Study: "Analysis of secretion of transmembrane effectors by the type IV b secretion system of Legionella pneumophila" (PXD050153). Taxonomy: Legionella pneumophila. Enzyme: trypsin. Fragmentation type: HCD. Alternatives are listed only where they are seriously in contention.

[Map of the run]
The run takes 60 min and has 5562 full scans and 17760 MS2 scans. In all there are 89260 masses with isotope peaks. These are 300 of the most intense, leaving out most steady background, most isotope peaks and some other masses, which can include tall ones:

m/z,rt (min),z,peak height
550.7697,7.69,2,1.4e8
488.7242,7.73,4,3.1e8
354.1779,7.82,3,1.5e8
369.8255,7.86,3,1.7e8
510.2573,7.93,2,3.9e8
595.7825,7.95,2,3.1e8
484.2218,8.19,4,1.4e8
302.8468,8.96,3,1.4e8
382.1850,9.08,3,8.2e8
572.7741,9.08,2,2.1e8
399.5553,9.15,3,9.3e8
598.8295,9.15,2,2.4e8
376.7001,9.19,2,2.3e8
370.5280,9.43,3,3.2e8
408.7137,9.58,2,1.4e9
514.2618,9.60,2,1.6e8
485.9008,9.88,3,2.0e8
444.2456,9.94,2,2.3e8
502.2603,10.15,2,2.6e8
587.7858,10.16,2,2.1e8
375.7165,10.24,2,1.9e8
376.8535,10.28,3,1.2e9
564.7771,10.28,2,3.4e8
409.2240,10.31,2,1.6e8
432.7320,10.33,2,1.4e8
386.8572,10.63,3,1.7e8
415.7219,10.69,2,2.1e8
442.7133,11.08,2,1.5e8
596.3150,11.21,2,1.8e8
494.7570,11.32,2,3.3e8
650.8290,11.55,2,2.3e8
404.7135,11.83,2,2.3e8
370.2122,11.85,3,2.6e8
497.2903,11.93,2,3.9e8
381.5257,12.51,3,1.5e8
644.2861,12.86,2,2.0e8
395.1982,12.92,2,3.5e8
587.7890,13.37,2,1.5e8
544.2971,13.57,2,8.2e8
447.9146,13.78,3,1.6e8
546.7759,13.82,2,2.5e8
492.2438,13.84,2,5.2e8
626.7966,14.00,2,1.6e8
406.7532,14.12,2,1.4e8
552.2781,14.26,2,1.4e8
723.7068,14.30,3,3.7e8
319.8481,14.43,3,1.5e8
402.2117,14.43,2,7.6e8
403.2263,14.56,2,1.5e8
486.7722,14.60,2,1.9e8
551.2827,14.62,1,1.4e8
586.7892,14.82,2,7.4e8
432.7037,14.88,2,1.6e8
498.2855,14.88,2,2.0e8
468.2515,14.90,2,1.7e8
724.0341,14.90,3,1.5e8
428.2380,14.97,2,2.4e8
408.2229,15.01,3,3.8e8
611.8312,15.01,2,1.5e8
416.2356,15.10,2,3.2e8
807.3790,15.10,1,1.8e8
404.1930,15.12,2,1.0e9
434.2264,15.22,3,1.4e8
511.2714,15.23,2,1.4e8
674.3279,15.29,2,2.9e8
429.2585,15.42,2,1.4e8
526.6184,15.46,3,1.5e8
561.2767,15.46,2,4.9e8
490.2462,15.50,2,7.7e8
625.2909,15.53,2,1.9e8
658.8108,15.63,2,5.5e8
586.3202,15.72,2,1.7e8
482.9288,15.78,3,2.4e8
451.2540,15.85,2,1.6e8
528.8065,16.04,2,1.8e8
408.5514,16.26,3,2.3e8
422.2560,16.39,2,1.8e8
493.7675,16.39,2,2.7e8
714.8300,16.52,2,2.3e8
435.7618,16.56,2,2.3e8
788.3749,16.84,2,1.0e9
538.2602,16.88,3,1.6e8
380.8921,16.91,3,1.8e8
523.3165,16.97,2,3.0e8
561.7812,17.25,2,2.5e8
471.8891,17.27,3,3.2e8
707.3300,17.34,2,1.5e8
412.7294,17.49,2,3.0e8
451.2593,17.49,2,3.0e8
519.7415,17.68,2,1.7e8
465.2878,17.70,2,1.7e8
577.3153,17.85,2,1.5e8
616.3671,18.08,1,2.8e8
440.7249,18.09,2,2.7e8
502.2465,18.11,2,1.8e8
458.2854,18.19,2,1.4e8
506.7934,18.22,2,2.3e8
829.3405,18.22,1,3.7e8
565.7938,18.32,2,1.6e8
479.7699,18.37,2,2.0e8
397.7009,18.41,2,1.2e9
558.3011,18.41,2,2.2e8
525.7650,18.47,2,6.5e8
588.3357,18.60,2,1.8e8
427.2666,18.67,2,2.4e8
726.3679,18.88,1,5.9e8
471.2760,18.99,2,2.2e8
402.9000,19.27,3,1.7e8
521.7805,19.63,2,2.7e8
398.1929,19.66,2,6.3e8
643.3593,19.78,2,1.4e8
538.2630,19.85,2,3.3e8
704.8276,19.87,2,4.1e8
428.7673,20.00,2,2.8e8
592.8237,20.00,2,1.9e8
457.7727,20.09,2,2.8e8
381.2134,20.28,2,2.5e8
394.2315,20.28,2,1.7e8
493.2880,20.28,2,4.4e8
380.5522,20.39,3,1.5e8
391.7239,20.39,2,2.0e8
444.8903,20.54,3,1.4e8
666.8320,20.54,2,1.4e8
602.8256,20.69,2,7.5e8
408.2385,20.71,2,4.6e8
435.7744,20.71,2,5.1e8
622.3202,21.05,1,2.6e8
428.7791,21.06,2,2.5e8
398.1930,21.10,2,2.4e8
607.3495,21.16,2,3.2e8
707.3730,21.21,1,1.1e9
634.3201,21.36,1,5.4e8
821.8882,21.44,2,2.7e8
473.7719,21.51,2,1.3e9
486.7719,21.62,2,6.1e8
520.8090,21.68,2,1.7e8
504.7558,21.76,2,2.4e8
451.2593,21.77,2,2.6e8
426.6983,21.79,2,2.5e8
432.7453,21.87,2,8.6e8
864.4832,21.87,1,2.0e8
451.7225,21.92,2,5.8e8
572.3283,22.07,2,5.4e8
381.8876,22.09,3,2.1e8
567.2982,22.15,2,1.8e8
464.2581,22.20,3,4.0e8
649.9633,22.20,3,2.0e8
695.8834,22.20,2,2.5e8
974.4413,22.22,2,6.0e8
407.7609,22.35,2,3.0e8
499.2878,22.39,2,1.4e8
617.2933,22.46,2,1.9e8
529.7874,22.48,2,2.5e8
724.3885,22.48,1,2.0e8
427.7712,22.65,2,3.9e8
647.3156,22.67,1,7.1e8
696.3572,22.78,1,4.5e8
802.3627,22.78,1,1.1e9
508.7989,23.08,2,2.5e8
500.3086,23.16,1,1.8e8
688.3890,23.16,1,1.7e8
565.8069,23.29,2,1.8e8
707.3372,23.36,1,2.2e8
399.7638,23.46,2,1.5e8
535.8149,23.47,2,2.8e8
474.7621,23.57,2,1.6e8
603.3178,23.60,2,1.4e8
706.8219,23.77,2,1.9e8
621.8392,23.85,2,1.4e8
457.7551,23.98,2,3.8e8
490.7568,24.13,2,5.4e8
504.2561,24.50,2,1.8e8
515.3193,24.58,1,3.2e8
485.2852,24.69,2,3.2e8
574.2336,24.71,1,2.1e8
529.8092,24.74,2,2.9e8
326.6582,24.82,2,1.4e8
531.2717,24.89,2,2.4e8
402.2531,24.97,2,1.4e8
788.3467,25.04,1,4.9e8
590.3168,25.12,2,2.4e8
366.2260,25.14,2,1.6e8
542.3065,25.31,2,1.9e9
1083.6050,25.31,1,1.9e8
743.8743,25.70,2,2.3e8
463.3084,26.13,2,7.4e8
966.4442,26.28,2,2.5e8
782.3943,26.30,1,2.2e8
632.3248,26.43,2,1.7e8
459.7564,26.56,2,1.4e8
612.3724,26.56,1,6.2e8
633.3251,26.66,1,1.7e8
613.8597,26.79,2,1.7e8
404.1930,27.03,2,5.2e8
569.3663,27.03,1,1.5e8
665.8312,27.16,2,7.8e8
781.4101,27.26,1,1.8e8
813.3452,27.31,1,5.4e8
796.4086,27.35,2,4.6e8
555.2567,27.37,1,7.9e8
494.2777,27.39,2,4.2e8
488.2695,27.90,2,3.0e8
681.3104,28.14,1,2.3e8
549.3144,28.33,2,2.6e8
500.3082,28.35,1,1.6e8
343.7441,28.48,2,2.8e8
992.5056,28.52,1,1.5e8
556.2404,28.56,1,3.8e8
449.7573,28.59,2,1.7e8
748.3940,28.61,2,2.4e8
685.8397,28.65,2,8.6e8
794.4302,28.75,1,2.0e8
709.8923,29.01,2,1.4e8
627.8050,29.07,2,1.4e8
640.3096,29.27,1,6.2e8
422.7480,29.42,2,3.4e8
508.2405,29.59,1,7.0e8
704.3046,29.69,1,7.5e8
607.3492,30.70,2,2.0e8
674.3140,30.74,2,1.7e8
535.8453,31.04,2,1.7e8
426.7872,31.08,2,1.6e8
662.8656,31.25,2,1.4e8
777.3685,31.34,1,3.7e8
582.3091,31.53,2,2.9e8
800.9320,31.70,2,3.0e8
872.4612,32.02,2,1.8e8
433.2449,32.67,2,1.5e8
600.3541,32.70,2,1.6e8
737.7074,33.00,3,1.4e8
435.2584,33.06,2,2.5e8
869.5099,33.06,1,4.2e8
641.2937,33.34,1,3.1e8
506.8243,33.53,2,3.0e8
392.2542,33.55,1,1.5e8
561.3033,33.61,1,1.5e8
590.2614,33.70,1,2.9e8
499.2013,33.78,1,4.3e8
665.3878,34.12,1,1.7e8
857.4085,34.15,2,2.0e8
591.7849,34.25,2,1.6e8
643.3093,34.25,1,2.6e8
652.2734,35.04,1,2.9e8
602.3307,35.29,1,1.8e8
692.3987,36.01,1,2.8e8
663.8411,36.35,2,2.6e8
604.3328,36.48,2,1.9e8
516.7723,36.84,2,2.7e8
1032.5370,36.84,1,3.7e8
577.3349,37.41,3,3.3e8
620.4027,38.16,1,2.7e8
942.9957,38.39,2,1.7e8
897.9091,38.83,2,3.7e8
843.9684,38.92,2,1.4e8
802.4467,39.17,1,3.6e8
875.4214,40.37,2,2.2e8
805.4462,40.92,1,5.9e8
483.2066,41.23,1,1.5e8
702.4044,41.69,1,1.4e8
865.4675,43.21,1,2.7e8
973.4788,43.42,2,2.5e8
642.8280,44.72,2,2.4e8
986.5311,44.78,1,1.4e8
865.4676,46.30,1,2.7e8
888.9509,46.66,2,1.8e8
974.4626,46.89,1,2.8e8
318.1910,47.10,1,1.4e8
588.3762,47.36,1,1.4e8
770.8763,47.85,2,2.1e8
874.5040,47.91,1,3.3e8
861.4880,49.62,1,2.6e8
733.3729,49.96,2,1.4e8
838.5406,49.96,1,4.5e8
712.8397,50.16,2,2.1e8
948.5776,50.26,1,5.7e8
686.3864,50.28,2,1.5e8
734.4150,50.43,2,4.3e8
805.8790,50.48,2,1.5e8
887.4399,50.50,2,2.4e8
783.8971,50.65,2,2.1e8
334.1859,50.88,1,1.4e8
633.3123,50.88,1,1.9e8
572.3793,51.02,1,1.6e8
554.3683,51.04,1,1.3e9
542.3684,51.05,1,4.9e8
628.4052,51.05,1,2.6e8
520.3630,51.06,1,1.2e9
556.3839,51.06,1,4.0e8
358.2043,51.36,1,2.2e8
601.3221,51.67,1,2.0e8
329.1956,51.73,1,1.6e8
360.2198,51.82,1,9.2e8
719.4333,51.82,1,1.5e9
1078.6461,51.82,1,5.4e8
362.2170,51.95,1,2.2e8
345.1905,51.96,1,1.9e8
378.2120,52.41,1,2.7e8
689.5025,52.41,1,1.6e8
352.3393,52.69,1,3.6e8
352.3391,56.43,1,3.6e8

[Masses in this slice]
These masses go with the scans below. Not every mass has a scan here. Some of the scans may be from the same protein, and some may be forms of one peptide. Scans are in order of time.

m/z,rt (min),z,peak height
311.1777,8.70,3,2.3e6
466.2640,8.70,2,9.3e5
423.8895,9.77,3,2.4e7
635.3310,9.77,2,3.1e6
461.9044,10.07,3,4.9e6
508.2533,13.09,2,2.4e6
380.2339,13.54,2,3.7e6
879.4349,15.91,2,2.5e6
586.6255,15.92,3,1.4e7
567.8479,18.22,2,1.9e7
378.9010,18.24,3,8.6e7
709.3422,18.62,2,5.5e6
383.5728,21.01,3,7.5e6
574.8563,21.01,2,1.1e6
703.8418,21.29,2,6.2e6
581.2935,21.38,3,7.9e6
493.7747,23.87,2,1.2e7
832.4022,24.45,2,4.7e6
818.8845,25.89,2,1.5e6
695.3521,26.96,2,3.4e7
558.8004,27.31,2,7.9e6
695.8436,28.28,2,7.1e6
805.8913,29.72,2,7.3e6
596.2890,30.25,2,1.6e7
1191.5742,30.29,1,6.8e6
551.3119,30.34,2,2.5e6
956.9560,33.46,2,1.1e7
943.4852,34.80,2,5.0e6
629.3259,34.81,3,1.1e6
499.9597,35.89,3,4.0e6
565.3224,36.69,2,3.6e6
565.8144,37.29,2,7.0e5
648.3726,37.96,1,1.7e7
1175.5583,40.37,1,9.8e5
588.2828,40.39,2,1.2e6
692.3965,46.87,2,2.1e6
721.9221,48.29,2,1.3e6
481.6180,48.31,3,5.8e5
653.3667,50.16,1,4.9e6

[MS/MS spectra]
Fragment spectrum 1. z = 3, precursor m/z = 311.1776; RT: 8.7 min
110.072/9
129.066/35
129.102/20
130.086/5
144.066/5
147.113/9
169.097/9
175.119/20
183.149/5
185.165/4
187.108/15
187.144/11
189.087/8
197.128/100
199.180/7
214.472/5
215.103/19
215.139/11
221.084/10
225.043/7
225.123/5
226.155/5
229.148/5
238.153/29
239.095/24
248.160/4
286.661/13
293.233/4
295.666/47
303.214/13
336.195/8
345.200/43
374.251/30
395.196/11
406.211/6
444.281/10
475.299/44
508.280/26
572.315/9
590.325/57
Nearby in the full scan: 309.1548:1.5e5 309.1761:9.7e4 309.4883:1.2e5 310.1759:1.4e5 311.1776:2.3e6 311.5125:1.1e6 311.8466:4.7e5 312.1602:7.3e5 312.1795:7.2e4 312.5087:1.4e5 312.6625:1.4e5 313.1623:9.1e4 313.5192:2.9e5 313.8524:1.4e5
Peptide: EIVDTAKR (confident, 99%)
Protein: Small ribosomal subunit protein uS10 (rpsJ, Q5ZYP4)
Assigned peaks: 175.119 -> y1, 187.108 -> VD-28 internal, 215.103 -> VD internal, 215.139 -> a2, 225.123 -> b2-18, 229.148 -> y4-18^2, 238.153 -> y4^2, 286.661 -> y5-18^2, 295.666 -> y5^2, 303.214 -> y2, 336.195 -> y6-18^2, 345.200 -> y6^2, 374.251 -> y3, 475.299 -> y4, 572.315 -> y5-18, 590.325 -> y5

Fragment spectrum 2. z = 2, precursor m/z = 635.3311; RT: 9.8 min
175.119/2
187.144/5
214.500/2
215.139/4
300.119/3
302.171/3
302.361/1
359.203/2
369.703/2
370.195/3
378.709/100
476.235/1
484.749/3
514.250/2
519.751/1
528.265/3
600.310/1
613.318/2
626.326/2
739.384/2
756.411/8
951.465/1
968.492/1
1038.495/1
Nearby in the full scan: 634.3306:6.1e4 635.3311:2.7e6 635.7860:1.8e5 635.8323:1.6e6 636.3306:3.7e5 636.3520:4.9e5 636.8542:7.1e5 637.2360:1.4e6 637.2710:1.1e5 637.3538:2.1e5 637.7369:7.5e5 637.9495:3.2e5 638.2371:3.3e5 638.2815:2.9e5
Peptide: TLSPDPGSRPSR (fairly confident, 90%)
Protein: Large ribosomal subunit protein uL15 (rplO, Q5ZYM4)
Assigned peaks: 175.119 -> y1, 187.144 -> a2, 215.139 -> b2, 300.119 -> SPD internal, 302.171 -> b3, 359.203 -> y3, 369.703 -> y7-18^2, 370.195 -> y7-17^2, 378.709 -> y7^2, 476.235 -> y9-17^2, 484.749 -> y9^2, 514.250 -> b5, 519.751 -> y10-17^2, 528.265 -> y10^2, 626.326 -> precursor-18^2, 739.384 -> y7-17, 756.411 -> y7, 951.465 -> y9-17, 968.492 -> y9, 1038.495 -> y10-17

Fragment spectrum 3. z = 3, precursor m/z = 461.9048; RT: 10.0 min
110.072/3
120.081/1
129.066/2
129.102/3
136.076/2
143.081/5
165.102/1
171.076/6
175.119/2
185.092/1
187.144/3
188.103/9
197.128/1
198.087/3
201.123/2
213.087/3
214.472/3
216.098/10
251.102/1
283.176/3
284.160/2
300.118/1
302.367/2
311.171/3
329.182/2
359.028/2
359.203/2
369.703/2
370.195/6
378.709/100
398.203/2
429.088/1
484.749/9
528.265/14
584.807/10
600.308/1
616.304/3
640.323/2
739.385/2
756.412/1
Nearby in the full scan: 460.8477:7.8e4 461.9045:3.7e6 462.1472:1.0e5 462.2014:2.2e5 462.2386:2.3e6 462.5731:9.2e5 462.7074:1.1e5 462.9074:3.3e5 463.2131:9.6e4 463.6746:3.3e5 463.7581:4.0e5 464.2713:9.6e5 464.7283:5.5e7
Relative to scan 2, this peptide measures about 114.04 Da heavier. Shared peaks include that scan's y1, y3, y7, y7^2, y9^2 and y10^2. Moved by the same mass: that scan's b2 to 329.182 (b3 here).
Peptide: NTLSPDPGSRPSR (confident, 99%)
Protein: Large ribosomal subunit protein uL15 (rplO, Q5ZYM4)
Assigned peaks: 175.119 -> y1, 185.092 -> SP internal, 188.103 -> a2, 198.087 -> b2-18, 201.123 -> LS internal, 213.087 -> PD internal, 216.098 -> b2, 300.118 -> SPD internal, 311.171 -> b3-18, 329.182 -> b3, 359.203 -> y3, 369.703 -> y7-18^2, 370.195 -> y7-17^2, 378.709 -> y7^2, 398.203 -> b4-18, 484.749 -> y9^2, 528.265 -> y10^2, 584.807 -> y11^2, 739.385 -> y7-17, 756.412 -> y7

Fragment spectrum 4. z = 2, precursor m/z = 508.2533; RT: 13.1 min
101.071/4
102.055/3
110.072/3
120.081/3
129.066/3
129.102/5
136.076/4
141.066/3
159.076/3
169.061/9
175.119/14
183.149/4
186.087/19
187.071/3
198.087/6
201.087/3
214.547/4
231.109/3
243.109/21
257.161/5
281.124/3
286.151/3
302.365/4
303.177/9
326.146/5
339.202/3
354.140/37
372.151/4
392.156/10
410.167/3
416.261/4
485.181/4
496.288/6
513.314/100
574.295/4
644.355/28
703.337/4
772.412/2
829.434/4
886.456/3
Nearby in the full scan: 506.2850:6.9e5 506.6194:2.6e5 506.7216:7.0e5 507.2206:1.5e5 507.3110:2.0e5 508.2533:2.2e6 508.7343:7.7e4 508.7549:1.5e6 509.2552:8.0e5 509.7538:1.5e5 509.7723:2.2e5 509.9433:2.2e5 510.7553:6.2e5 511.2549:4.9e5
Peptide: EGGQMPIQR (confident, 99%)
Protein: Large ribosomal subunit protein uL15 (rplO, Q5ZYM4)
Assigned peaks: 101.071 -> immonium Q, 102.055 -> a1, 159.076 -> a2, 169.061 -> b2-18, 175.119 -> y1, 186.087 -> GQ internal, 187.071 -> b2, 243.109 -> GGQ internal, 257.161 -> y4^2, 286.151 -> y2-17, 303.177 -> y2, 339.202 -> PIQ internal, 354.140 -> b4-18, 372.151 -> b4, 416.261 -> y3, 485.181 -> b5-18, 496.288 -> y4-17, 513.314 -> y4, 644.355 -> y5, 772.412 -> y6, 829.434 -> y7, 886.456 -> y8

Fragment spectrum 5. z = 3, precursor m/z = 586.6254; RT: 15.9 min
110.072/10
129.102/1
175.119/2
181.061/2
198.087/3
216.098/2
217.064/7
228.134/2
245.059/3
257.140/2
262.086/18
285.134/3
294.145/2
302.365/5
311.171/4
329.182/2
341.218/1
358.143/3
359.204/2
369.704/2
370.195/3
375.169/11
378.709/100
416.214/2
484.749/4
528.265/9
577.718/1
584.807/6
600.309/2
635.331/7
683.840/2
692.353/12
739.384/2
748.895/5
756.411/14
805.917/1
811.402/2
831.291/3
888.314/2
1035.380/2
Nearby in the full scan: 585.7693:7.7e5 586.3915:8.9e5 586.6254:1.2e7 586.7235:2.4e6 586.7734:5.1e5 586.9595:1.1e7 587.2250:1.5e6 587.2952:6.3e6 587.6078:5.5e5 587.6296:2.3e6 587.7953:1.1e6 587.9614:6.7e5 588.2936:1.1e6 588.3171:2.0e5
Compared with scan 3, this peptide measures about 374.16 Da heavier. The peaks in common include that scan's y1, y3, y7, y7^2, y9^2, y10^2 and y11^2.
Peptide: M[+15.9949]NLNTLSPDPGSRPSR (confident, 99%)
Protein: Large ribosomal subunit protein uL15 (rplO, Q5ZYM4)
Assigned peaks: 175.119 -> y1, 198.087 -> b2-64, 216.098 -> NT internal, 228.134 -> NL internal, 245.059 -> b2-17, 262.086 -> b2, 311.171 -> b3-64, 329.182 -> LNT internal, 358.143 -> b3-17, 359.204 -> y3, 369.704 -> y7-18^2, 370.195 -> y7-17^2, 375.169 -> b3, 378.709 -> y7^2, 416.214 -> NTLS internal, 484.749 -> y9^2, 528.265 -> y10^2, 584.807 -> y11^2, 635.331 -> y12^2, 683.840 -> y13-17^2, 692.353 -> y13^2, 739.384 -> y7-17, 748.895 -> y14^2, 756.411 -> y7, 805.917 -> y15^2

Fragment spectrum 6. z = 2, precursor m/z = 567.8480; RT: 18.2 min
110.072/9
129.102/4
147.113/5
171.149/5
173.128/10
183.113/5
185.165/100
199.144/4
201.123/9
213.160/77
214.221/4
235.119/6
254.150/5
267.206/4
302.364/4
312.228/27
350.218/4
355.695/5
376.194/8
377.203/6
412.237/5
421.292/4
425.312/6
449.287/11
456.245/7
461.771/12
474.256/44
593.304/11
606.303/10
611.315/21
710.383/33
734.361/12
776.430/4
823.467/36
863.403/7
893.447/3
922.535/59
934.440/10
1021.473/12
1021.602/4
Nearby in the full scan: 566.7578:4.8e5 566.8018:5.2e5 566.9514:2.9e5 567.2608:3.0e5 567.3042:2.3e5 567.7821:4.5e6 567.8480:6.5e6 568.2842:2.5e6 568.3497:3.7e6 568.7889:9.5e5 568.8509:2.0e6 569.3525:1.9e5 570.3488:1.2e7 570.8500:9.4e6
Peptide: LVVIVHPTEK (confident, 99%)
Protein: Small ribosomal subunit protein uS10 (rpsJ, Q5ZYP4)
Assigned peaks: 110.072 -> immonium H, 129.102 -> y1-18, 147.113 -> y1, 171.149 -> VV-28 internal, 185.165 -> a2, 199.144 -> VV internal, 213.160 -> b2, 235.119 -> HP internal, 312.228 -> b3, 350.218 -> IVH internal, 355.695 -> y6^2, 377.203 -> y3, 412.237 -> y7^2, 425.312 -> b4, 449.287 -> VIVH internal, 456.245 -> y4-18, 461.771 -> y8^2, 474.256 -> y4, 593.304 -> y5-18, 611.315 -> y5, 710.383 -> y6, 823.467 -> y7, 922.535 -> y8, 1021.602 -> y9

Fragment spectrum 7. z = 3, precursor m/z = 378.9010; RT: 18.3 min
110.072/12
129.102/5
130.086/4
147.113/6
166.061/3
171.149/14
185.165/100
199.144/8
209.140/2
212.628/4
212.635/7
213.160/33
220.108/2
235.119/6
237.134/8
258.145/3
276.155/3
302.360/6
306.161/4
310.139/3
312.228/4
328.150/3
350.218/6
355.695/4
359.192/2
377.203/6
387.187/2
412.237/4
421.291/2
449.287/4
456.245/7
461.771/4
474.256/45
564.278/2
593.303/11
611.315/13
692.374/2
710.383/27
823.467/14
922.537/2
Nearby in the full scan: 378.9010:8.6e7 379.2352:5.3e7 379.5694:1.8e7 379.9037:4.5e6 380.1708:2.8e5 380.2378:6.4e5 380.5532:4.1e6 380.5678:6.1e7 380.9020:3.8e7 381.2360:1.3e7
The same neutral mass as scan 6, at another charge and at about the same time. Recurring here: scan 6's y4, y5, y6, y6^2, y7, y7^2, y8 and y8^2.
Peptide: LVVIVHPTEK (confident, 99%)
Protein: Small ribosomal subunit protein uS10 (rpsJ, Q5ZYP4)
Assigned peaks: 110.072 -> immonium H, 129.102 -> y1-18, 130.086 -> y1-17, 147.113 -> y1, 171.149 -> VV-28 internal, 185.165 -> a2, 199.144 -> VV internal, 209.140 -> VH-28 internal, 213.160 -> b2, 235.119 -> HP internal, 237.134 -> VH internal, 258.145 -> y2-18, 276.155 -> y2, 306.161 -> y5^2, 310.139 -> PTE-18 internal, 312.228 -> b3, 328.150 -> PTE internal, 350.218 -> IVH internal, 355.695 -> y6^2, 359.192 -> y3-18, 377.203 -> y3, 412.237 -> y7^2, 449.287 -> VIVH internal, 456.245 -> y4-18, 461.771 -> y8^2, 474.256 -> y4, 593.303 -> y5-18, 611.315 -> y5, 692.374 -> y6-18, 710.383 -> y6, 823.467 -> y7, 922.537 -> y8

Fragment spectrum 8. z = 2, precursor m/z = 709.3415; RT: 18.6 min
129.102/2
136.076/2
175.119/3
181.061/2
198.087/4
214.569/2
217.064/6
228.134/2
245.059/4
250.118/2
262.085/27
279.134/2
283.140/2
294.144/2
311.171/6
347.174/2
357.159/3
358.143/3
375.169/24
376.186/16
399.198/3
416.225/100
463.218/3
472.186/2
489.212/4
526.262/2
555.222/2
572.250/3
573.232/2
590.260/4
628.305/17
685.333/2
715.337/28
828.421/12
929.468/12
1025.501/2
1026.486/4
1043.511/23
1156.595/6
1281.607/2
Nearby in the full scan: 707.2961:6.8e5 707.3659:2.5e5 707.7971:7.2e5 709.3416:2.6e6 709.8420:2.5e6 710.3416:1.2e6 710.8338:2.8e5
Against scan 5, this peptide measures about 340.19 Da lighter. The peaks in common include scan 5's b2, b3 and y1. Shifted by that mass: that scan's y7 to 416.225 (y4 here).
Peptide: M[+15.9949]NLNTLSPDPGSR (confident, 99%)
Protein: Large ribosomal subunit protein uL15 (rplO, Q5ZYM4)
Assigned peaks: 175.119 -> y1, 198.087 -> b2-64, 228.134 -> NL internal, 245.059 -> b2-17, 262.085 -> b2, 311.171 -> b3-64, 347.174 -> a3, 357.159 -> b3-18, 358.143 -> b3-17, 375.169 -> b3, 399.198 -> y4-17, 416.225 -> y4, 472.186 -> b4-17, 489.212 -> b4, 526.262 -> b5-64, 572.250 -> b5-18, 573.232 -> b5-17, 590.260 -> b5, 628.305 -> y6, 685.333 -> b6-18, 715.337 -> y7, 828.421 -> y8, 929.468 -> y9, 1025.501 -> y10-18, 1026.486 -> y10-17, 1043.511 -> y10, 1156.595 -> y11

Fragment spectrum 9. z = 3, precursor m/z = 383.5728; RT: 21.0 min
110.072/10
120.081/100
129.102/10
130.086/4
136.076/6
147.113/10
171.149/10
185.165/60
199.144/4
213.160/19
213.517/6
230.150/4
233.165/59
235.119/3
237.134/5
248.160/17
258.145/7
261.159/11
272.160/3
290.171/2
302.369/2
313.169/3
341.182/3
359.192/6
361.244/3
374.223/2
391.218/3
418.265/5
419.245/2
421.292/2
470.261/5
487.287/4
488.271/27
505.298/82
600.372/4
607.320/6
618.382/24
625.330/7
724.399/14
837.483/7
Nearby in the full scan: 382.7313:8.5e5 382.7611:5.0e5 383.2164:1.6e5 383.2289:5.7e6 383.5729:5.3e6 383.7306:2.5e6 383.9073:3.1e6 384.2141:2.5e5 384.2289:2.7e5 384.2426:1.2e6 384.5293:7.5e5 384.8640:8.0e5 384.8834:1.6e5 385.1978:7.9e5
Relative to scan 6, the neutral mass is about 14.02 Da heavier. Shared peaks include scan 6's b2 and y1. Moved by the same mass: scan 6's y3 to 391.218, y4 to 488.271, y5 to 625.330, y6 to 724.399, y7 to 837.483.
Peptide: LVVIVHPTE[+14.0157]K (fairly confident, 90%)
Protein: Small ribosomal subunit protein uS10 (rpsJ, Q5ZYP4)
Assigned peaks: 110.072 -> immonium H, 129.102 -> y1-18, 130.086 -> y1-17, 147.113 -> y1, 185.165 -> a2, 213.160 -> b2, 272.160 -> y2-18, 290.171 -> y2, 313.169 -> y5^2, 391.218 -> y3, 419.245 -> y7^2, 470.261 -> y4-18, 488.271 -> y4, 607.320 -> y5-18, 625.330 -> y5, 724.399 -> y6, 837.483 -> y7

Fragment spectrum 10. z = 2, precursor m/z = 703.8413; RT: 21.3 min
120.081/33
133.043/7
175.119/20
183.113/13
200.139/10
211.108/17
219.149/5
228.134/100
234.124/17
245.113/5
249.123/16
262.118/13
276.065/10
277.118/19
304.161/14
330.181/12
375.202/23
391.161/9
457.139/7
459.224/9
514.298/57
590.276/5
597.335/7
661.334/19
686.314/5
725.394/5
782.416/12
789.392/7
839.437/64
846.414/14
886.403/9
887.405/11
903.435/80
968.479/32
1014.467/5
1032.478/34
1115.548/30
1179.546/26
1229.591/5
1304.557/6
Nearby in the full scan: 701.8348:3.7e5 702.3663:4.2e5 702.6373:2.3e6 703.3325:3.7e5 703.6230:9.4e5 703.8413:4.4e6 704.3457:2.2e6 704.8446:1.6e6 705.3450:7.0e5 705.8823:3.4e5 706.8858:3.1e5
Peptide: INFEGGQM[+15.9949]PIQ[+0.9840]R (confident, 99%)
Protein: Large ribosomal subunit protein uL15 (rplO, Q5ZYM4)
Assigned peaks: 120.081 -> immonium F, 175.119 -> y1, 200.139 -> a2, 211.108 -> b2-17, 228.134 -> b2, 234.124 -> NF-28 internal, 249.123 -> FE-28 internal, 262.118 -> NF internal, 277.118 -> FE internal, 304.161 -> y2, 375.202 -> b3, 391.161 -> NFE internal, 514.298 -> y4, 590.276 -> y10^2, 597.335 -> y5-64, 661.334 -> y5, 725.394 -> y6-64, 782.416 -> y7-64, 789.392 -> y6, 839.437 -> y8-64, 846.414 -> y7, 886.403 -> y8-17, 903.435 -> y8, 968.479 -> y9-64, 1014.467 -> y9-18, 1032.478 -> y9, 1115.548 -> y10-64, 1179.546 -> y10, 1229.591 -> y11-64

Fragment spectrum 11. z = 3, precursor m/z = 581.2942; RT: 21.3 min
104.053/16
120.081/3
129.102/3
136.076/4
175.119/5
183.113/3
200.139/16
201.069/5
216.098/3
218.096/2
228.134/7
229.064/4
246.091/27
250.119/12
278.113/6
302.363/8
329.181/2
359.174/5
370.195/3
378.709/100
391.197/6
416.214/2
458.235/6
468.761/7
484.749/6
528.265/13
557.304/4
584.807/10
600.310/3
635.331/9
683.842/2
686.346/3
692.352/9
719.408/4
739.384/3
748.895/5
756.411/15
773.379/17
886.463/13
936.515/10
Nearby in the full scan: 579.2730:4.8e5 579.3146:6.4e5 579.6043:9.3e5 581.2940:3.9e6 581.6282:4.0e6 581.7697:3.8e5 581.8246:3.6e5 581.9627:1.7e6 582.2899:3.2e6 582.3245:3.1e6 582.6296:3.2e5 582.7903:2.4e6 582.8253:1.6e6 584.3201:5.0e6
Compared with scan 5, the neutral mass is about 15.99 Da lighter. The peaks in common include scan 5's y7, y7^2, y9^2, y10^2, y11^2, y12^2, y13^2 and y14^2. Moved by the same mass: that scan's b2 to 246.091, b3 to 359.174.
Peptide: MNLNTLSPDPGSRPSR (confident, 99%)
Protein: Large ribosomal subunit protein uL15 (rplO, Q5ZYM4)
Assigned peaks: 104.053 -> immonium M, 175.119 -> y1, 200.139 -> NL-28 internal, 216.098 -> NT internal, 218.096 -> a2, 228.134 -> NL internal, 229.064 -> b2-17, 246.091 -> b2, 329.181 -> LNT internal, 359.174 -> b3, 370.195 -> y7-17^2, 378.709 -> y7^2, 416.214 -> NTLS internal, 484.749 -> y9^2, 528.265 -> y10^2, 584.807 -> y11^2, 635.331 -> y12^2, 683.842 -> y13-17^2, 692.352 -> y13^2, 739.384 -> y7-17, 748.895 -> y14^2, 756.411 -> y7

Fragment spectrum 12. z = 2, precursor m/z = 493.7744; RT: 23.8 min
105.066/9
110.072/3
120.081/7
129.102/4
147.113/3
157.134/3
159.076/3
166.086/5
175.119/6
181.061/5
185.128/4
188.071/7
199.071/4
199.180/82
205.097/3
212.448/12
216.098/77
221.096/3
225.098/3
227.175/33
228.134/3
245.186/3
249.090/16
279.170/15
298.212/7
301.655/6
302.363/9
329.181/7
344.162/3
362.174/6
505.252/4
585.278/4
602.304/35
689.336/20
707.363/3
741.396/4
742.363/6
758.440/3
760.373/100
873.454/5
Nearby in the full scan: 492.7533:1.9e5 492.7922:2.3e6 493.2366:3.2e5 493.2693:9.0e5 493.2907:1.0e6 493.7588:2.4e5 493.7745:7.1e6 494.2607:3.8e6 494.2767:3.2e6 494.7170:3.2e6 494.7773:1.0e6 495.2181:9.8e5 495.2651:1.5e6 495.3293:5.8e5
Peptide: LIASPGSWR (confident, 99%)
Protein: Type 4 apparatus protein DotN (dotN, Q5ZYB7)
Assigned peaks: 157.134 -> IA-28 internal, 159.076 -> AS internal, 175.119 -> y1, 185.128 -> IA internal, 199.180 -> a2, 227.175 -> b2, 298.212 -> b3, 301.655 -> y5^2, 505.252 -> y4, 585.278 -> y5-17, 602.304 -> y5, 689.336 -> y6, 742.363 -> y7-18, 760.373 -> y7, 873.454 -> y8

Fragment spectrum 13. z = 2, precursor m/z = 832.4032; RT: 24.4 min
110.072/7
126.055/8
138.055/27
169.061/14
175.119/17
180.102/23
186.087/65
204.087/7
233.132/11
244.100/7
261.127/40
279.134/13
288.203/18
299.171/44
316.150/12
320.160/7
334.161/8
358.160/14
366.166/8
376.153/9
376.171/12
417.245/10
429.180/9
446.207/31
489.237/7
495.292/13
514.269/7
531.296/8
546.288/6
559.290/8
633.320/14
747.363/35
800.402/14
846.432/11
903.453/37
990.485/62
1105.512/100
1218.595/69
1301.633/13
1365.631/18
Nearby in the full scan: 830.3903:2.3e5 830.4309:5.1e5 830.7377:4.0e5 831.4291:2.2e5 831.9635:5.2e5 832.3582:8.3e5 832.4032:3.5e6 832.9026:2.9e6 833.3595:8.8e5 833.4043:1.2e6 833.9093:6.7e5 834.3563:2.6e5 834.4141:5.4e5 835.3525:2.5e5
Peptide: GQLM[+15.9949]IDSGVNSEEIR (confident, 99%)
Protein: Type 4 apparatus protein DotN (dotN, Q5ZYB7)
Assigned peaks: 169.061 -> b2-17, 175.119 -> y1, 186.087 -> b2, 233.132 -> LM[+15.9949]-28 internal, 261.127 -> LM[+15.9949] internal, 288.203 -> y2, 299.171 -> b3, 316.150 -> IDS internal, 376.153 -> M[+15.9949]ID internal, 417.245 -> y3, 429.180 -> b4-17, 446.207 -> b4, 489.237 -> LM[+15.9949]ID internal, 495.292 -> b5-64, 531.296 -> a5, 546.288 -> y4, 559.290 -> b5, 633.320 -> y5, 747.363 -> y6, 800.402 -> precursor-64^2, 846.432 -> y7, 903.453 -> y8, 990.485 -> y9, 1105.512 -> y10, 1218.595 -> y11, 1301.633 -> y12-64, 1365.631 -> y12

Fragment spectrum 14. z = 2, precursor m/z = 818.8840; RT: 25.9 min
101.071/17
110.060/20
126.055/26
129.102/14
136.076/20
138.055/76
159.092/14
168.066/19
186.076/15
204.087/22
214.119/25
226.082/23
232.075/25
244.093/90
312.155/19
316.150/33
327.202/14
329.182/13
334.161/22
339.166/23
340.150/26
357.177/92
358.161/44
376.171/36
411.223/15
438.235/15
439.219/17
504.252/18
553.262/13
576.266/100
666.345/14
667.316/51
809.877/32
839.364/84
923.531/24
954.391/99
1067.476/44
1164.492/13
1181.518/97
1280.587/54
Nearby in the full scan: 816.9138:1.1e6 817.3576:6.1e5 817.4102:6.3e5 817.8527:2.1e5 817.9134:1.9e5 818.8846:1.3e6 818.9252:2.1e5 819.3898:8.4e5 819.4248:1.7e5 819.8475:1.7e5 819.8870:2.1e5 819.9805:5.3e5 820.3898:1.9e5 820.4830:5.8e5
Peptide: QDIVNLDGDYTNNR (confident, 99%)
Protein: Type 4 apparatus protein DotN (dotN, Q5ZYB7)
Assigned peaks: 101.071 -> a1, 136.076 -> immonium Y, 214.119 -> VN internal, 226.082 -> b2-18, 244.093 -> b2, 327.202 -> IVN internal, 329.182 -> a3, 339.166 -> b3-18, 340.150 -> b3-17, 357.177 -> b3, 438.235 -> b4-18, 439.219 -> b4-17, 504.252 -> y4, 553.262 -> b5-17, 666.345 -> b6-17, 667.316 -> y5, 809.877 -> precursor-18^2, 839.364 -> y7, 954.391 -> y8, 1067.476 -> y9, 1164.492 -> y10-17, 1181.518 -> y10, 1280.587 -> y11

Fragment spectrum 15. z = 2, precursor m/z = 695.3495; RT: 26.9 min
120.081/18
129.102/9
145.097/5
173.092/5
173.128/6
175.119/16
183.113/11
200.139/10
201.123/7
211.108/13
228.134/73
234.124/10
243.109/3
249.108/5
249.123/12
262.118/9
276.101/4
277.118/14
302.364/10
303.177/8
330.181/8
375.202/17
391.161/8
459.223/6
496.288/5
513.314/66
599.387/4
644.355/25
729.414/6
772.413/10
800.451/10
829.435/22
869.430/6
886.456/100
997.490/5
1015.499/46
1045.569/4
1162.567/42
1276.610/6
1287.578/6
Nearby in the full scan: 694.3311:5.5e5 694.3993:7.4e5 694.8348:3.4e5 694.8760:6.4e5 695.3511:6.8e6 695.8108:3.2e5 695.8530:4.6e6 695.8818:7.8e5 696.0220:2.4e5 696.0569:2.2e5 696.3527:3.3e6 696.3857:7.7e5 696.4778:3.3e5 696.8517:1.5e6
Against scan 4, this peptide measures about 374.19 Da heavier. Recurring here: scan 4's y1, y2, y4, y5, y6, y7 and y8.
Peptide: INFEGGQMPIQR (confident, 99%)
Protein: Large ribosomal subunit protein uL15 (rplO, Q5ZYM4)
Assigned peaks: 120.081 -> immonium F, 175.119 -> y1, 200.139 -> a2, 211.108 -> b2-17, 228.134 -> b2, 234.124 -> NF-28 internal, 243.109 -> GGQ internal, 249.123 -> FE-28 internal, 262.118 -> NF internal, 277.118 -> FE internal, 303.177 -> y2, 375.202 -> b3, 391.161 -> NFE internal, 496.288 -> y4-17, 513.314 -> y4, 644.355 -> y5, 772.413 -> y6, 829.435 -> y7, 869.430 -> y8-17, 886.456 -> y8, 997.490 -> y9-18, 1015.499 -> y9, 1162.567 -> y10, 1276.610 -> y11

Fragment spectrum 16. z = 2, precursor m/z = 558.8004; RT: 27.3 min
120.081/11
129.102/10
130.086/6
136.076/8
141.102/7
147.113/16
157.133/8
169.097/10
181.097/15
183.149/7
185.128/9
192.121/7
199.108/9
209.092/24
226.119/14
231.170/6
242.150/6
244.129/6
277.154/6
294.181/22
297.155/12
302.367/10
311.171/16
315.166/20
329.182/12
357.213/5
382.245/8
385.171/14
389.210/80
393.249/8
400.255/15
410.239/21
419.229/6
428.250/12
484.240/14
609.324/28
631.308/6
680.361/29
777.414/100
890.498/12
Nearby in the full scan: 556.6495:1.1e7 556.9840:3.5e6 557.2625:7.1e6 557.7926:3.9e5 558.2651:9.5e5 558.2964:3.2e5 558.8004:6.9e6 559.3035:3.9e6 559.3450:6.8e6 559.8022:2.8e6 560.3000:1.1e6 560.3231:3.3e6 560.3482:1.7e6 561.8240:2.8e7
Peptide: EPLPASEVFK (confident, 99%)
Protein: Protein-disulfide reductase DsbD (C3928_04150, A0A2S6F3C9)
Assigned peaks: 120.081 -> immonium F, 129.102 -> y1-18, 130.086 -> y1-17, 141.102 -> PA-28 internal, 147.113 -> y1, 169.097 -> PA internal, 199.108 -> a2, 209.092 -> b2-18, 277.154 -> y2-17, 294.181 -> y2, 385.171 -> PASE internal, 389.210 -> y7^2, 393.249 -> y3, 419.229 -> b4-18, 484.240 -> PASEV internal, 609.324 -> y5, 631.308 -> PASEVF internal, 680.361 -> y6, 777.414 -> y7, 890.498 -> y8

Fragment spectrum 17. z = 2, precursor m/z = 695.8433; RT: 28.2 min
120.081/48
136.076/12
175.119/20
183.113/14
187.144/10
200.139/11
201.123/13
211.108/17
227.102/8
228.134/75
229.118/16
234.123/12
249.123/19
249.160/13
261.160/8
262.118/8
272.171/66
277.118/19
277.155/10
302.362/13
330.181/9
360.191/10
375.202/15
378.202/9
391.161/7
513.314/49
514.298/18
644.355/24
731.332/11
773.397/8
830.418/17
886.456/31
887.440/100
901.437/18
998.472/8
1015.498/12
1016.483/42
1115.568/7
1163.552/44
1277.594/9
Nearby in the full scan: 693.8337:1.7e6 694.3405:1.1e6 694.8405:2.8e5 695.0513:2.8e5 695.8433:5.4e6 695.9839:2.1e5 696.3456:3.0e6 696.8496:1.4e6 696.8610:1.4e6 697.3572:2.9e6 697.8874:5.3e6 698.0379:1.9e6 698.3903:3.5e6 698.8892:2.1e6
Relative to scan 15, the neutral mass is about 0.99 Da heavier. Shared peaks include that scan's b2, b3, y1, y4 and y5. Shifted by that mass: scan 15's y6 to 773.397, y7 to 830.418, y8 to 887.440, y9 to 1016.483, y10 to 1163.552.
Peptide: INFEGGQ[+0.9840]MPIQR (confident, 98%)
Protein: Large ribosomal subunit protein uL15 (rplO, Q5ZYM4)
Assigned peaks: 120.081 -> immonium F, 175.119 -> y1, 200.139 -> a2, 211.108 -> b2-17, 228.134 -> b2, 234.123 -> NF-28 internal, 249.123 -> FE-28 internal, 262.118 -> NF internal, 277.118 -> FE internal, 375.202 -> b3, 391.161 -> NFE internal, 513.314 -> y4, 644.355 -> y5, 773.397 -> y6, 830.418 -> y7, 887.440 -> y8, 998.472 -> y9-18, 1016.483 -> y9, 1163.552 -> y10, 1277.594 -> y11

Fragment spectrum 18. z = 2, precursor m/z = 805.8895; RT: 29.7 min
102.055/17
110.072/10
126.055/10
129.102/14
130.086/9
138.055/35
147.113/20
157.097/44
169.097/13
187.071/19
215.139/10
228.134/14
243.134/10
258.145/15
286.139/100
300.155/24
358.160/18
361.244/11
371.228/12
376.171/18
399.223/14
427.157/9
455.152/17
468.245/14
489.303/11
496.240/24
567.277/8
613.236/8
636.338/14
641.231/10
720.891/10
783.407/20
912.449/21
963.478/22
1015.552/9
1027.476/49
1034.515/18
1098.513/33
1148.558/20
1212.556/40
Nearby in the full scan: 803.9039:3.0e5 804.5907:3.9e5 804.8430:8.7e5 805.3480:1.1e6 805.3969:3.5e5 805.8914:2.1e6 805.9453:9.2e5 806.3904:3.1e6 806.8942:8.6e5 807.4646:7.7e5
Peptide: VGELNADEFM[+15.9949]QTIK (confident, 99%)
Protein: Protein-disulfide reductase DsbD (C3928_04150, A0A2S6F3C9)
Assigned peaks: 102.055 -> immonium E, 129.102 -> a2, 130.086 -> y1-17, 147.113 -> y1, 157.097 -> b2, 187.071 -> GE internal, 215.139 -> TI internal, 228.134 -> LN internal, 243.134 -> EL internal, 258.145 -> a3, 286.139 -> b3, 300.155 -> GEL internal, 361.244 -> y3, 371.228 -> a4, 399.223 -> b4, 489.303 -> y4, 496.240 -> b5-17, 567.277 -> b6-17, 636.338 -> y5, 783.407 -> y6, 912.449 -> y7, 963.478 -> y8-64, 1027.476 -> y8, 1034.515 -> y9-64, 1098.513 -> y9, 1148.558 -> y10-64, 1212.556 -> y10

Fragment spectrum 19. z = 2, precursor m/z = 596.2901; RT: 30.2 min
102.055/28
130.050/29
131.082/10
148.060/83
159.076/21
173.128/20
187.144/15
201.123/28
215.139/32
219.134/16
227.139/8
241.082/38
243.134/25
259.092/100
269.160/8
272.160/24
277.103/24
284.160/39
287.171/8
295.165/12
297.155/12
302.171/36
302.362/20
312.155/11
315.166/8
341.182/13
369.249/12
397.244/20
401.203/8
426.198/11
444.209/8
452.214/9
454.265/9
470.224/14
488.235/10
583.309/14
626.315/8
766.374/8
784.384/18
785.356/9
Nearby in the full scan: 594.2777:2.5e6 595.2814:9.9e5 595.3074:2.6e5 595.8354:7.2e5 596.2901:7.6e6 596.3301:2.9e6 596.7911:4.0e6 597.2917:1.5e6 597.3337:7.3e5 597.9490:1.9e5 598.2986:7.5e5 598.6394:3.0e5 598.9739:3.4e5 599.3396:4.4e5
Peptide: SAIESLGGSIEE (fairly confident, 95%)
Protein: Large ribosomal subunit protein uL15 (rplO, Q5ZYM4)
Assigned peaks: 102.055 -> immonium E, 130.050 -> y1-18, 131.082 -> a2, 148.060 -> y1, 159.076 -> b2, 173.128 -> SL-28 internal, 201.123 -> SL internal, 215.139 -> IE-28 internal, 243.134 -> IE internal, 259.092 -> y2-18, 272.160 -> b3, 277.103 -> y2, 315.166 -> SLGG internal, 401.203 -> b4, 470.224 -> b5-18, 488.235 -> b5, 583.309 -> b6-18, 784.384 -> b9-18

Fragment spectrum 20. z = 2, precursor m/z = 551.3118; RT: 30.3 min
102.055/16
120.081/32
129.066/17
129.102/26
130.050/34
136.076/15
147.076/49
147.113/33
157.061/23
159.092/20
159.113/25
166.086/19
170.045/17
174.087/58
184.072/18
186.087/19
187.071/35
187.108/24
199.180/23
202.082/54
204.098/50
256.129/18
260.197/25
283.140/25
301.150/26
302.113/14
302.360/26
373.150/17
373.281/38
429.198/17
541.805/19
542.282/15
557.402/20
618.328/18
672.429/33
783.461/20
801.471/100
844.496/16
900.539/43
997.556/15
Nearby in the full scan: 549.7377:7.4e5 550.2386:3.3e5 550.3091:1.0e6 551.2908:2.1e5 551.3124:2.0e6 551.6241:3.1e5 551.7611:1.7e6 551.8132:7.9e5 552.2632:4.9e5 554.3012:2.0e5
Peptide: NSVEDAILLK (confident, 99%)
Protein: [Ribosomal protein bS18]-alanine N-acetyltransferase (lpg1501, Q5ZVD9)
Assigned peaks: 102.055 -> immonium E, 129.102 -> y1-18, 147.113 -> y1, 159.113 -> SV-28 internal, 174.087 -> a2, 184.072 -> b2-18, 187.071 -> DA internal, 187.108 -> SV internal, 202.082 -> b2, 260.197 -> y2, 283.140 -> b3-18, 301.150 -> b3, 373.281 -> y3, 429.198 -> EDAI internal, 557.402 -> y5, 672.429 -> y6, 783.461 -> y7-18, 801.471 -> y7, 900.539 -> y8

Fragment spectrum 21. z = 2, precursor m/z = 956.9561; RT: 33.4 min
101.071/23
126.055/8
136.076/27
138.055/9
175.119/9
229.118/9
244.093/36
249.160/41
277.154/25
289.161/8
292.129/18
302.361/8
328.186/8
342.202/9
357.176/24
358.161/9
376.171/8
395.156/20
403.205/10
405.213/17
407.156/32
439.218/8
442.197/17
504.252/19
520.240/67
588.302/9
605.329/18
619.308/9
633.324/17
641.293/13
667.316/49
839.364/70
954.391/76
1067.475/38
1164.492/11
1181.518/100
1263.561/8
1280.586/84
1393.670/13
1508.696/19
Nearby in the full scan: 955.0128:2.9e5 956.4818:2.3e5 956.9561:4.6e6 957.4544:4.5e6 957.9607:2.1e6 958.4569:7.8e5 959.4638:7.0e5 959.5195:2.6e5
Compared with scan 14, the neutral mass is about 276.14 Da heavier. Shared peaks include that scan's y4, y5, y7, y8, y9, y10 and y11. Shifted by that mass: scan 14's b2 to 520.240 (b4 here), b3 to 633.324 (b5 here).
Peptide: LYQDIVNLDGDYTNNR (confident, 99%)
Protein: Type 4 apparatus protein DotN (dotN, Q5ZYB7)
Assigned peaks: 101.071 -> immonium Q, 136.076 -> immonium Y, 175.119 -> y1, 229.118 -> DI internal, 244.093 -> QD internal, 249.160 -> a2, 277.154 -> b2, 289.161 -> y2, 292.129 -> YQ internal, 328.186 -> DIV internal, 357.176 -> QDI internal, 403.205 -> y3, 405.213 -> b3, 407.156 -> YQD internal, 504.252 -> y4, 520.240 -> b4, 605.329 -> a5, 633.324 -> b5, 667.316 -> y5, 839.364 -> y7, 954.391 -> y8, 1067.475 -> y9, 1164.492 -> y10-17, 1181.518 -> y10, 1263.561 -> y11-17, 1280.586 -> y11, 1393.670 -> y12, 1508.696 -> y13

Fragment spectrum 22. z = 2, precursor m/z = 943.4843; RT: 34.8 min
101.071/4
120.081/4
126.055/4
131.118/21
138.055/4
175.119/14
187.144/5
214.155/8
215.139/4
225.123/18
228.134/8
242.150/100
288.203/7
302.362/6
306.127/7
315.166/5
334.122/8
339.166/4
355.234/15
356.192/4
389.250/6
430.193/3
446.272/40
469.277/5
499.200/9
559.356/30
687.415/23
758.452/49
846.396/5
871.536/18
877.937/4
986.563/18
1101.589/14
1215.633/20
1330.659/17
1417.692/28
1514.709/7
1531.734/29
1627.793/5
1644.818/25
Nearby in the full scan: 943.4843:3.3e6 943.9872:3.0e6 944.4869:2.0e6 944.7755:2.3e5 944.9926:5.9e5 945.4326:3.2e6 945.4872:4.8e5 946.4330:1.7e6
Peptide: IQLNSDNDDIAQLGTLR (confident, 99%)
Protein: Protein-disulfide reductase DsbD (C3928_04150, A0A2S6F3C9)
Assigned peaks: 101.071 -> immonium Q, 175.119 -> y1, 187.144 -> TL-28 internal, 214.155 -> a2, 215.139 -> TL internal, 225.123 -> b2-17, 228.134 -> LN internal, 242.150 -> b2, 288.203 -> y2, 315.166 -> LNS internal, 355.234 -> b3, 356.192 -> QLN internal, 389.250 -> y3, 430.193 -> LNSD internal, 446.272 -> y4, 469.277 -> b4, 559.356 -> y5, 687.415 -> y6, 758.452 -> y7, 871.536 -> y8, 877.937 -> y16-18^2, 986.563 -> y9, 1101.589 -> y10, 1215.633 -> y11, 1330.659 -> y12, 1417.692 -> y13, 1514.709 -> y14-17, 1531.734 -> y14, 1627.793 -> y15-17, 1644.818 -> y15

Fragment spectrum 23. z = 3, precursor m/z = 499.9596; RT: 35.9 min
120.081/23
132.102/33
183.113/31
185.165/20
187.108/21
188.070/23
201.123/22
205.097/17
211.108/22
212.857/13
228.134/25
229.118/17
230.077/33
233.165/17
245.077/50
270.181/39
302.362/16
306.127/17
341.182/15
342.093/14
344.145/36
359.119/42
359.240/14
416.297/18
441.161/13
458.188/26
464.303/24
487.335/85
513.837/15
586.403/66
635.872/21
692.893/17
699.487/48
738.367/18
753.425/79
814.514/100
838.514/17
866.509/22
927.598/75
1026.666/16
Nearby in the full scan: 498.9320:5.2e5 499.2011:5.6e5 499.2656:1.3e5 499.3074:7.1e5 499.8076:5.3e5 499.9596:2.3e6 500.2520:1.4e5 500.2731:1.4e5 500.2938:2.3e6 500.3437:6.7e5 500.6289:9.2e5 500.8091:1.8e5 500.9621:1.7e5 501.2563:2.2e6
Peptide: LNDEVIDLVALRK (confident, 99%)
Protein: Large ribosomal subunit protein uL15 (rplO, Q5ZYM4)
Assigned peaks: 201.123 -> EV-28 internal, 211.108 -> b2-17, 228.134 -> b2, 229.118 -> EV internal, 230.077 -> ND internal, 245.077 -> DE internal, 344.145 -> DEV internal, 359.119 -> NDE internal, 416.297 -> y3, 458.188 -> NDEV internal, 464.303 -> y8^2, 487.335 -> y4, 513.837 -> y9^2, 586.403 -> y5, 635.872 -> y11^2, 692.893 -> y12^2, 699.487 -> y6, 814.514 -> y7, 927.598 -> y8, 1026.666 -> y9

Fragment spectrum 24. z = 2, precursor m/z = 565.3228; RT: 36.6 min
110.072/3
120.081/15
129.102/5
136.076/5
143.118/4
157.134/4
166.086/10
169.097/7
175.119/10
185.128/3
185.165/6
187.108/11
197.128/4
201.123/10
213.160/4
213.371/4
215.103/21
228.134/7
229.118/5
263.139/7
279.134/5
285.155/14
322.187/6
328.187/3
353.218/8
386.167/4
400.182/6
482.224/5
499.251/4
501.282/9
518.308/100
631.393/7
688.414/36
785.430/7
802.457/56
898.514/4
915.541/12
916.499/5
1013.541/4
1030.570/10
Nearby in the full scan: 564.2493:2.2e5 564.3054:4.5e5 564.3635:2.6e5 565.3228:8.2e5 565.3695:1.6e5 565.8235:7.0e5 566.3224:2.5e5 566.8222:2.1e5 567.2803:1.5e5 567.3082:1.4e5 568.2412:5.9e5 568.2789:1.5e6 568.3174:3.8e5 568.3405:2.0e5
Peptide: VDINGIPVFR (confident, 99%)
Protein: Acyltransferase (oatA_1, A0A378K7R8)
Assigned peaks: 120.081 -> immonium F, 175.119 -> y1, 187.108 -> a2, 197.128 -> PV internal, 201.123 -> DI-28 internal, 215.103 -> b2, 228.134 -> IN internal, 229.118 -> DI internal, 285.155 -> ING internal, 322.187 -> y2, 328.187 -> b3, 400.182 -> DING internal, 482.224 -> b5-17, 499.251 -> b5, 501.282 -> y4-17, 518.308 -> y4, 631.393 -> y5, 688.414 -> y6, 785.430 -> y7-17, 802.457 -> y7, 898.514 -> y8-17, 915.541 -> y8, 1013.541 -> y9-17, 1030.570 -> y9

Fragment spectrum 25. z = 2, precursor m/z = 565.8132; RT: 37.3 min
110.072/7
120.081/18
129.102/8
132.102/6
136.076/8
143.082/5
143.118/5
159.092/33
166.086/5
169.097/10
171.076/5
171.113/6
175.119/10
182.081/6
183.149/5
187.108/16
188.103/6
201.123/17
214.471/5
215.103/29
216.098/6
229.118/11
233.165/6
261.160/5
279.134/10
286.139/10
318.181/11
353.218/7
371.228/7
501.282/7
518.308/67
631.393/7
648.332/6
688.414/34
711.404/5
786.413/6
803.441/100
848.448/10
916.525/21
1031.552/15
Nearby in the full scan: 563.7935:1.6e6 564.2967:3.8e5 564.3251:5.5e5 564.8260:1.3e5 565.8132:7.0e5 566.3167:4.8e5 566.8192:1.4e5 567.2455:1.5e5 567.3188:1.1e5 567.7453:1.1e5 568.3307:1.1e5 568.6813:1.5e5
Against scan 24, the neutral mass is about 0.98 Da heavier. Shared peaks include that scan's b2, y1, y4, y5 and y6. Moved by the same mass: scan 24's y7 to 803.441, y8 to 916.525, y9 to 1031.552.
Peptide: VDIN[+0.9840]GIPVFR (confident, 99%)
Protein: Acyltransferase (oatA_1, A0A378K7R8)
Assigned peaks: 120.081 -> immonium F, 143.118 -> GI-28 internal, 171.113 -> GI internal, 175.119 -> y1, 187.108 -> a2, 201.123 -> DI-28 internal, 215.103 -> b2, 229.118 -> DI internal, 286.139 -> IN[+0.9840]G internal, 501.282 -> y4-17, 518.308 -> y4, 631.393 -> y5, 688.414 -> y6, 786.413 -> y7-17, 803.441 -> y7, 916.525 -> y8, 1031.552 -> y9

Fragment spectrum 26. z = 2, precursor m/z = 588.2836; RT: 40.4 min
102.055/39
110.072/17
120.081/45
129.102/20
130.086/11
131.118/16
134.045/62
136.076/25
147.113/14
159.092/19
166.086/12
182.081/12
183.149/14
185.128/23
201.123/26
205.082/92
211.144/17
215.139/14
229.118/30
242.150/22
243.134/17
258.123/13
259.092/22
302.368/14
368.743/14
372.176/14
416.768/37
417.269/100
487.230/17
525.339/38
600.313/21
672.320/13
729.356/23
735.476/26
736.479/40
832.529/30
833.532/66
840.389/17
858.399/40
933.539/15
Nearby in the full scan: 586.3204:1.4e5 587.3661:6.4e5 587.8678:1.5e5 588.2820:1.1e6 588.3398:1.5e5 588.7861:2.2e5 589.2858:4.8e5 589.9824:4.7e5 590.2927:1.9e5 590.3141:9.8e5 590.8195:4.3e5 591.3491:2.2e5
Peptide: WAASALEEIAD (fairly confident, 95%)
Protein: Type 4 apparatus protein DotN (dotN, Q5ZYB7)
Assigned peaks: 102.055 -> immonium E, 134.045 -> y1, 159.092 -> immonium W, 205.082 -> y2, 258.123 -> b2, 372.176 -> LEE internal, 487.230 -> b5, 600.313 -> b6, 729.356 -> b7, 840.389 -> b8-18, 858.399 -> b8

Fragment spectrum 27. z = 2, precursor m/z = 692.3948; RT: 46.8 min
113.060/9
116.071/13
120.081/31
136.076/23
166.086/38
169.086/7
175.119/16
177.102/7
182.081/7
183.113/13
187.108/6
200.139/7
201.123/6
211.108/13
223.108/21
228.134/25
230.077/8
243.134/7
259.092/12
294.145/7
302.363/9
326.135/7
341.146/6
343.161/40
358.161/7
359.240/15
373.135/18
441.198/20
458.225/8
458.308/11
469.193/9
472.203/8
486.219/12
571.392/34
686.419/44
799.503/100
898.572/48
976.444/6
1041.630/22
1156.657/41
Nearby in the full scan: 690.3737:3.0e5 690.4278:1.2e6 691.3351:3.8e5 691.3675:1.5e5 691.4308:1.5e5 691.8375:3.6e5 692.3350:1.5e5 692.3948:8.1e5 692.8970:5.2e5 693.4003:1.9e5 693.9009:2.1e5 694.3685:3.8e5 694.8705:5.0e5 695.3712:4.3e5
Peptide: LNDE[+14.0157]VIDLVALR (fairly confident, 90%)
Protein: Large ribosomal subunit protein uL15 (rplO, Q5ZYM4)
Assigned peaks: 175.119 -> y1, 200.139 -> a2, 211.108 -> b2-17, 228.134 -> b2, 230.077 -> ND internal, 243.134 -> E[+14.0157]V internal, 259.092 -> DE[+14.0157] internal, 326.135 -> b3-17, 343.161 -> b3, 358.161 -> DE[+14.0157]V internal, 359.240 -> y3, 373.135 -> NDE[+14.0157] internal, 458.225 -> a4, 458.308 -> y4, 469.193 -> b4-17, 472.203 -> NDE[+14.0157]V internal, 486.219 -> b4, 571.392 -> y5, 686.419 -> y6, 799.503 -> y7, 898.572 -> y8, 1041.630 -> y9, 1156.657 -> y10

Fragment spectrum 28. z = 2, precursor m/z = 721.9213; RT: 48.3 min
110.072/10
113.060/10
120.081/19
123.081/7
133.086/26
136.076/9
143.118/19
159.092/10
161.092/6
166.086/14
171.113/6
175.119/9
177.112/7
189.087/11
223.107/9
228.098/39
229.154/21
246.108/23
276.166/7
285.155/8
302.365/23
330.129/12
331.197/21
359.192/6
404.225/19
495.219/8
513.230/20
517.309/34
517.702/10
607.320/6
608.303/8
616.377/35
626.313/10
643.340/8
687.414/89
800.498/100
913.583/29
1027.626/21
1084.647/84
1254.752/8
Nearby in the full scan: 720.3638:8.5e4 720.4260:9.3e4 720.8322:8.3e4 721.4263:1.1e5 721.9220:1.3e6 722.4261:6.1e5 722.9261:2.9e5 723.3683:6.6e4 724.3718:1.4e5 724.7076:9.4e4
Peptide: STGIGNLLAVIQTR (confident, 99%)
Protein: NADH-quinone oxidoreductase subunit N (nuoN, A0AAN5T016)
Assigned peaks: 143.118 -> GI-28 internal, 161.092 -> a2, 171.113 -> GI internal, 175.119 -> y1, 189.087 -> b2, 228.098 -> b3-18, 246.108 -> b3, 276.166 -> y2, 285.155 -> IGN internal, 331.197 -> a4, 359.192 -> b4, 404.225 -> y3, 513.230 -> b6-17, 517.309 -> y4, 616.377 -> y5, 626.313 -> b7-17, 643.340 -> b7, 687.414 -> y6, 800.498 -> y7, 913.583 -> y8, 1027.626 -> y9, 1084.647 -> y10, 1254.752 -> y12

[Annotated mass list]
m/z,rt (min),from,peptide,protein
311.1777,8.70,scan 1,EIVDTAKR,rpsJ
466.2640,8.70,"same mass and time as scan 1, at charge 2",EIVDTAKR,rpsJ
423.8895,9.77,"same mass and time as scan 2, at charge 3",TLSPDPGSRPSR,rplO
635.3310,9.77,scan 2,TLSPDPGSRPSR,rplO
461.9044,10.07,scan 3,NTLSPDPGSRPSR,rplO
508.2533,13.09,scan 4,EGGQMPIQR,rplO
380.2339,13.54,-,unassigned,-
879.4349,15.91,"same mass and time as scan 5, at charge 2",M[+15.9949]NLNTLSPDPGSRPSR,rplO
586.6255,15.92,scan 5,M[+15.9949]NLNTLSPDPGSRPSR,rplO
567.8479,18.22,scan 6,LVVIVHPTEK,rpsJ
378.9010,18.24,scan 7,LVVIVHPTEK,rpsJ
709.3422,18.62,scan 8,M[+15.9949]NLNTLSPDPGSR,rplO
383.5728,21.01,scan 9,LVVIVHPTE[+14.0157]K,rpsJ
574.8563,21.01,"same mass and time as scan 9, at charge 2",LVVIVHPTE[+14.0157]K,rpsJ
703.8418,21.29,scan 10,INFEGGQM[+15.9949]PIQ[+0.9840]R,rplO
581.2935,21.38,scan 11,MNLNTLSPDPGSRPSR,rplO
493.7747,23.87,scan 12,LIASPGSWR,dotN
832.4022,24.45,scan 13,GQLM[+15.9949]IDSGVNSEEIR,dotN
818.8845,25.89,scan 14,QDIVNLDGDYTNNR,dotN
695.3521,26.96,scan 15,INFEGGQMPIQR,rplO
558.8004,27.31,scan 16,EPLPASEVFK,Protein-disulfide reductase DsbD (A0A2S6F3C9)
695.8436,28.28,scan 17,INFEGGQ[+0.9840]MPIQR,rplO
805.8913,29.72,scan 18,VGELNADEFM[+15.9949]QTIK,Protein-disulfide reductase DsbD (A0A2S6F3C9)
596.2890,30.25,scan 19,SAIESLGGSIEE,rplO
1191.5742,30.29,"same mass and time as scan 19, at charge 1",SAIESLGGSIEE,rplO
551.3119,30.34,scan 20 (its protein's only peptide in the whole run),NSVEDAILLK,[Ribosomal protein bS18]-alanine N-acetyltransferase (Q5ZVD9) (rests on one peptide)
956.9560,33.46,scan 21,LYQDIVNLDGDYTNNR,dotN
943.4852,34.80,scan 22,IQLNSDNDDIAQLGTLR,Protein-disulfide reductase DsbD (A0A2S6F3C9)
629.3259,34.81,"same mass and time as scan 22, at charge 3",IQLNSDNDDIAQLGTLR,Protein-disulfide reductase DsbD (A0A2S6F3C9)
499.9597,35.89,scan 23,LNDEVIDLVALRK,rplO
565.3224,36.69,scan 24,VDINGIPVFR,Acyltransferase (A0A378K7R8)
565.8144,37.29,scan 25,VDIN[+0.9840]GIPVFR,Acyltransferase (A0A378K7R8)
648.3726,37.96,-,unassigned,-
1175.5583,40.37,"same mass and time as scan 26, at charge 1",WAASALEEIAD,dotN
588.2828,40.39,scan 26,WAASALEEIAD,dotN
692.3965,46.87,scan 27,LNDE[+14.0157]VIDLVALR,rplO
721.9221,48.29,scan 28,STGIGNLLAVIQTR,nuoN
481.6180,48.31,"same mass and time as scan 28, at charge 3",STGIGNLLAVIQTR,nuoN
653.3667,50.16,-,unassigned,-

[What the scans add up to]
- Scans 1, 6, 7 and 9: 2 peptides of Small ribosomal subunit protein uS10 (rpsJ, Q5ZYP4). These scans cover residues 25-32 and 74-83 of its 105 residues.
- Scans 2, 3, 4, 5, 8, 10, 11, 15, 17, 19, 23 and 27: 9 peptides of Large ribosomal subunit protein uL15 (rplO, Q5ZYM4). These scans cover residues 1-16, 48-59, 85-97 and 133-144 of its 144 residues.
- Scans 12, 13, 14, 21 and 26: 5 peptides of Type 4 apparatus protein DotN (dotN, Q5ZYB7). These scans cover residues 18-26, 61-76, 167-181 and 204-214 of its 214 residues.
- Scans 16, 18 and 22: 3 peptides of Protein-disulfide reductase DsbD (C3928_04150, A0A2S6F3C9). These scans cover residues 30-39, 67-83 and 581-594 of its 599 residues.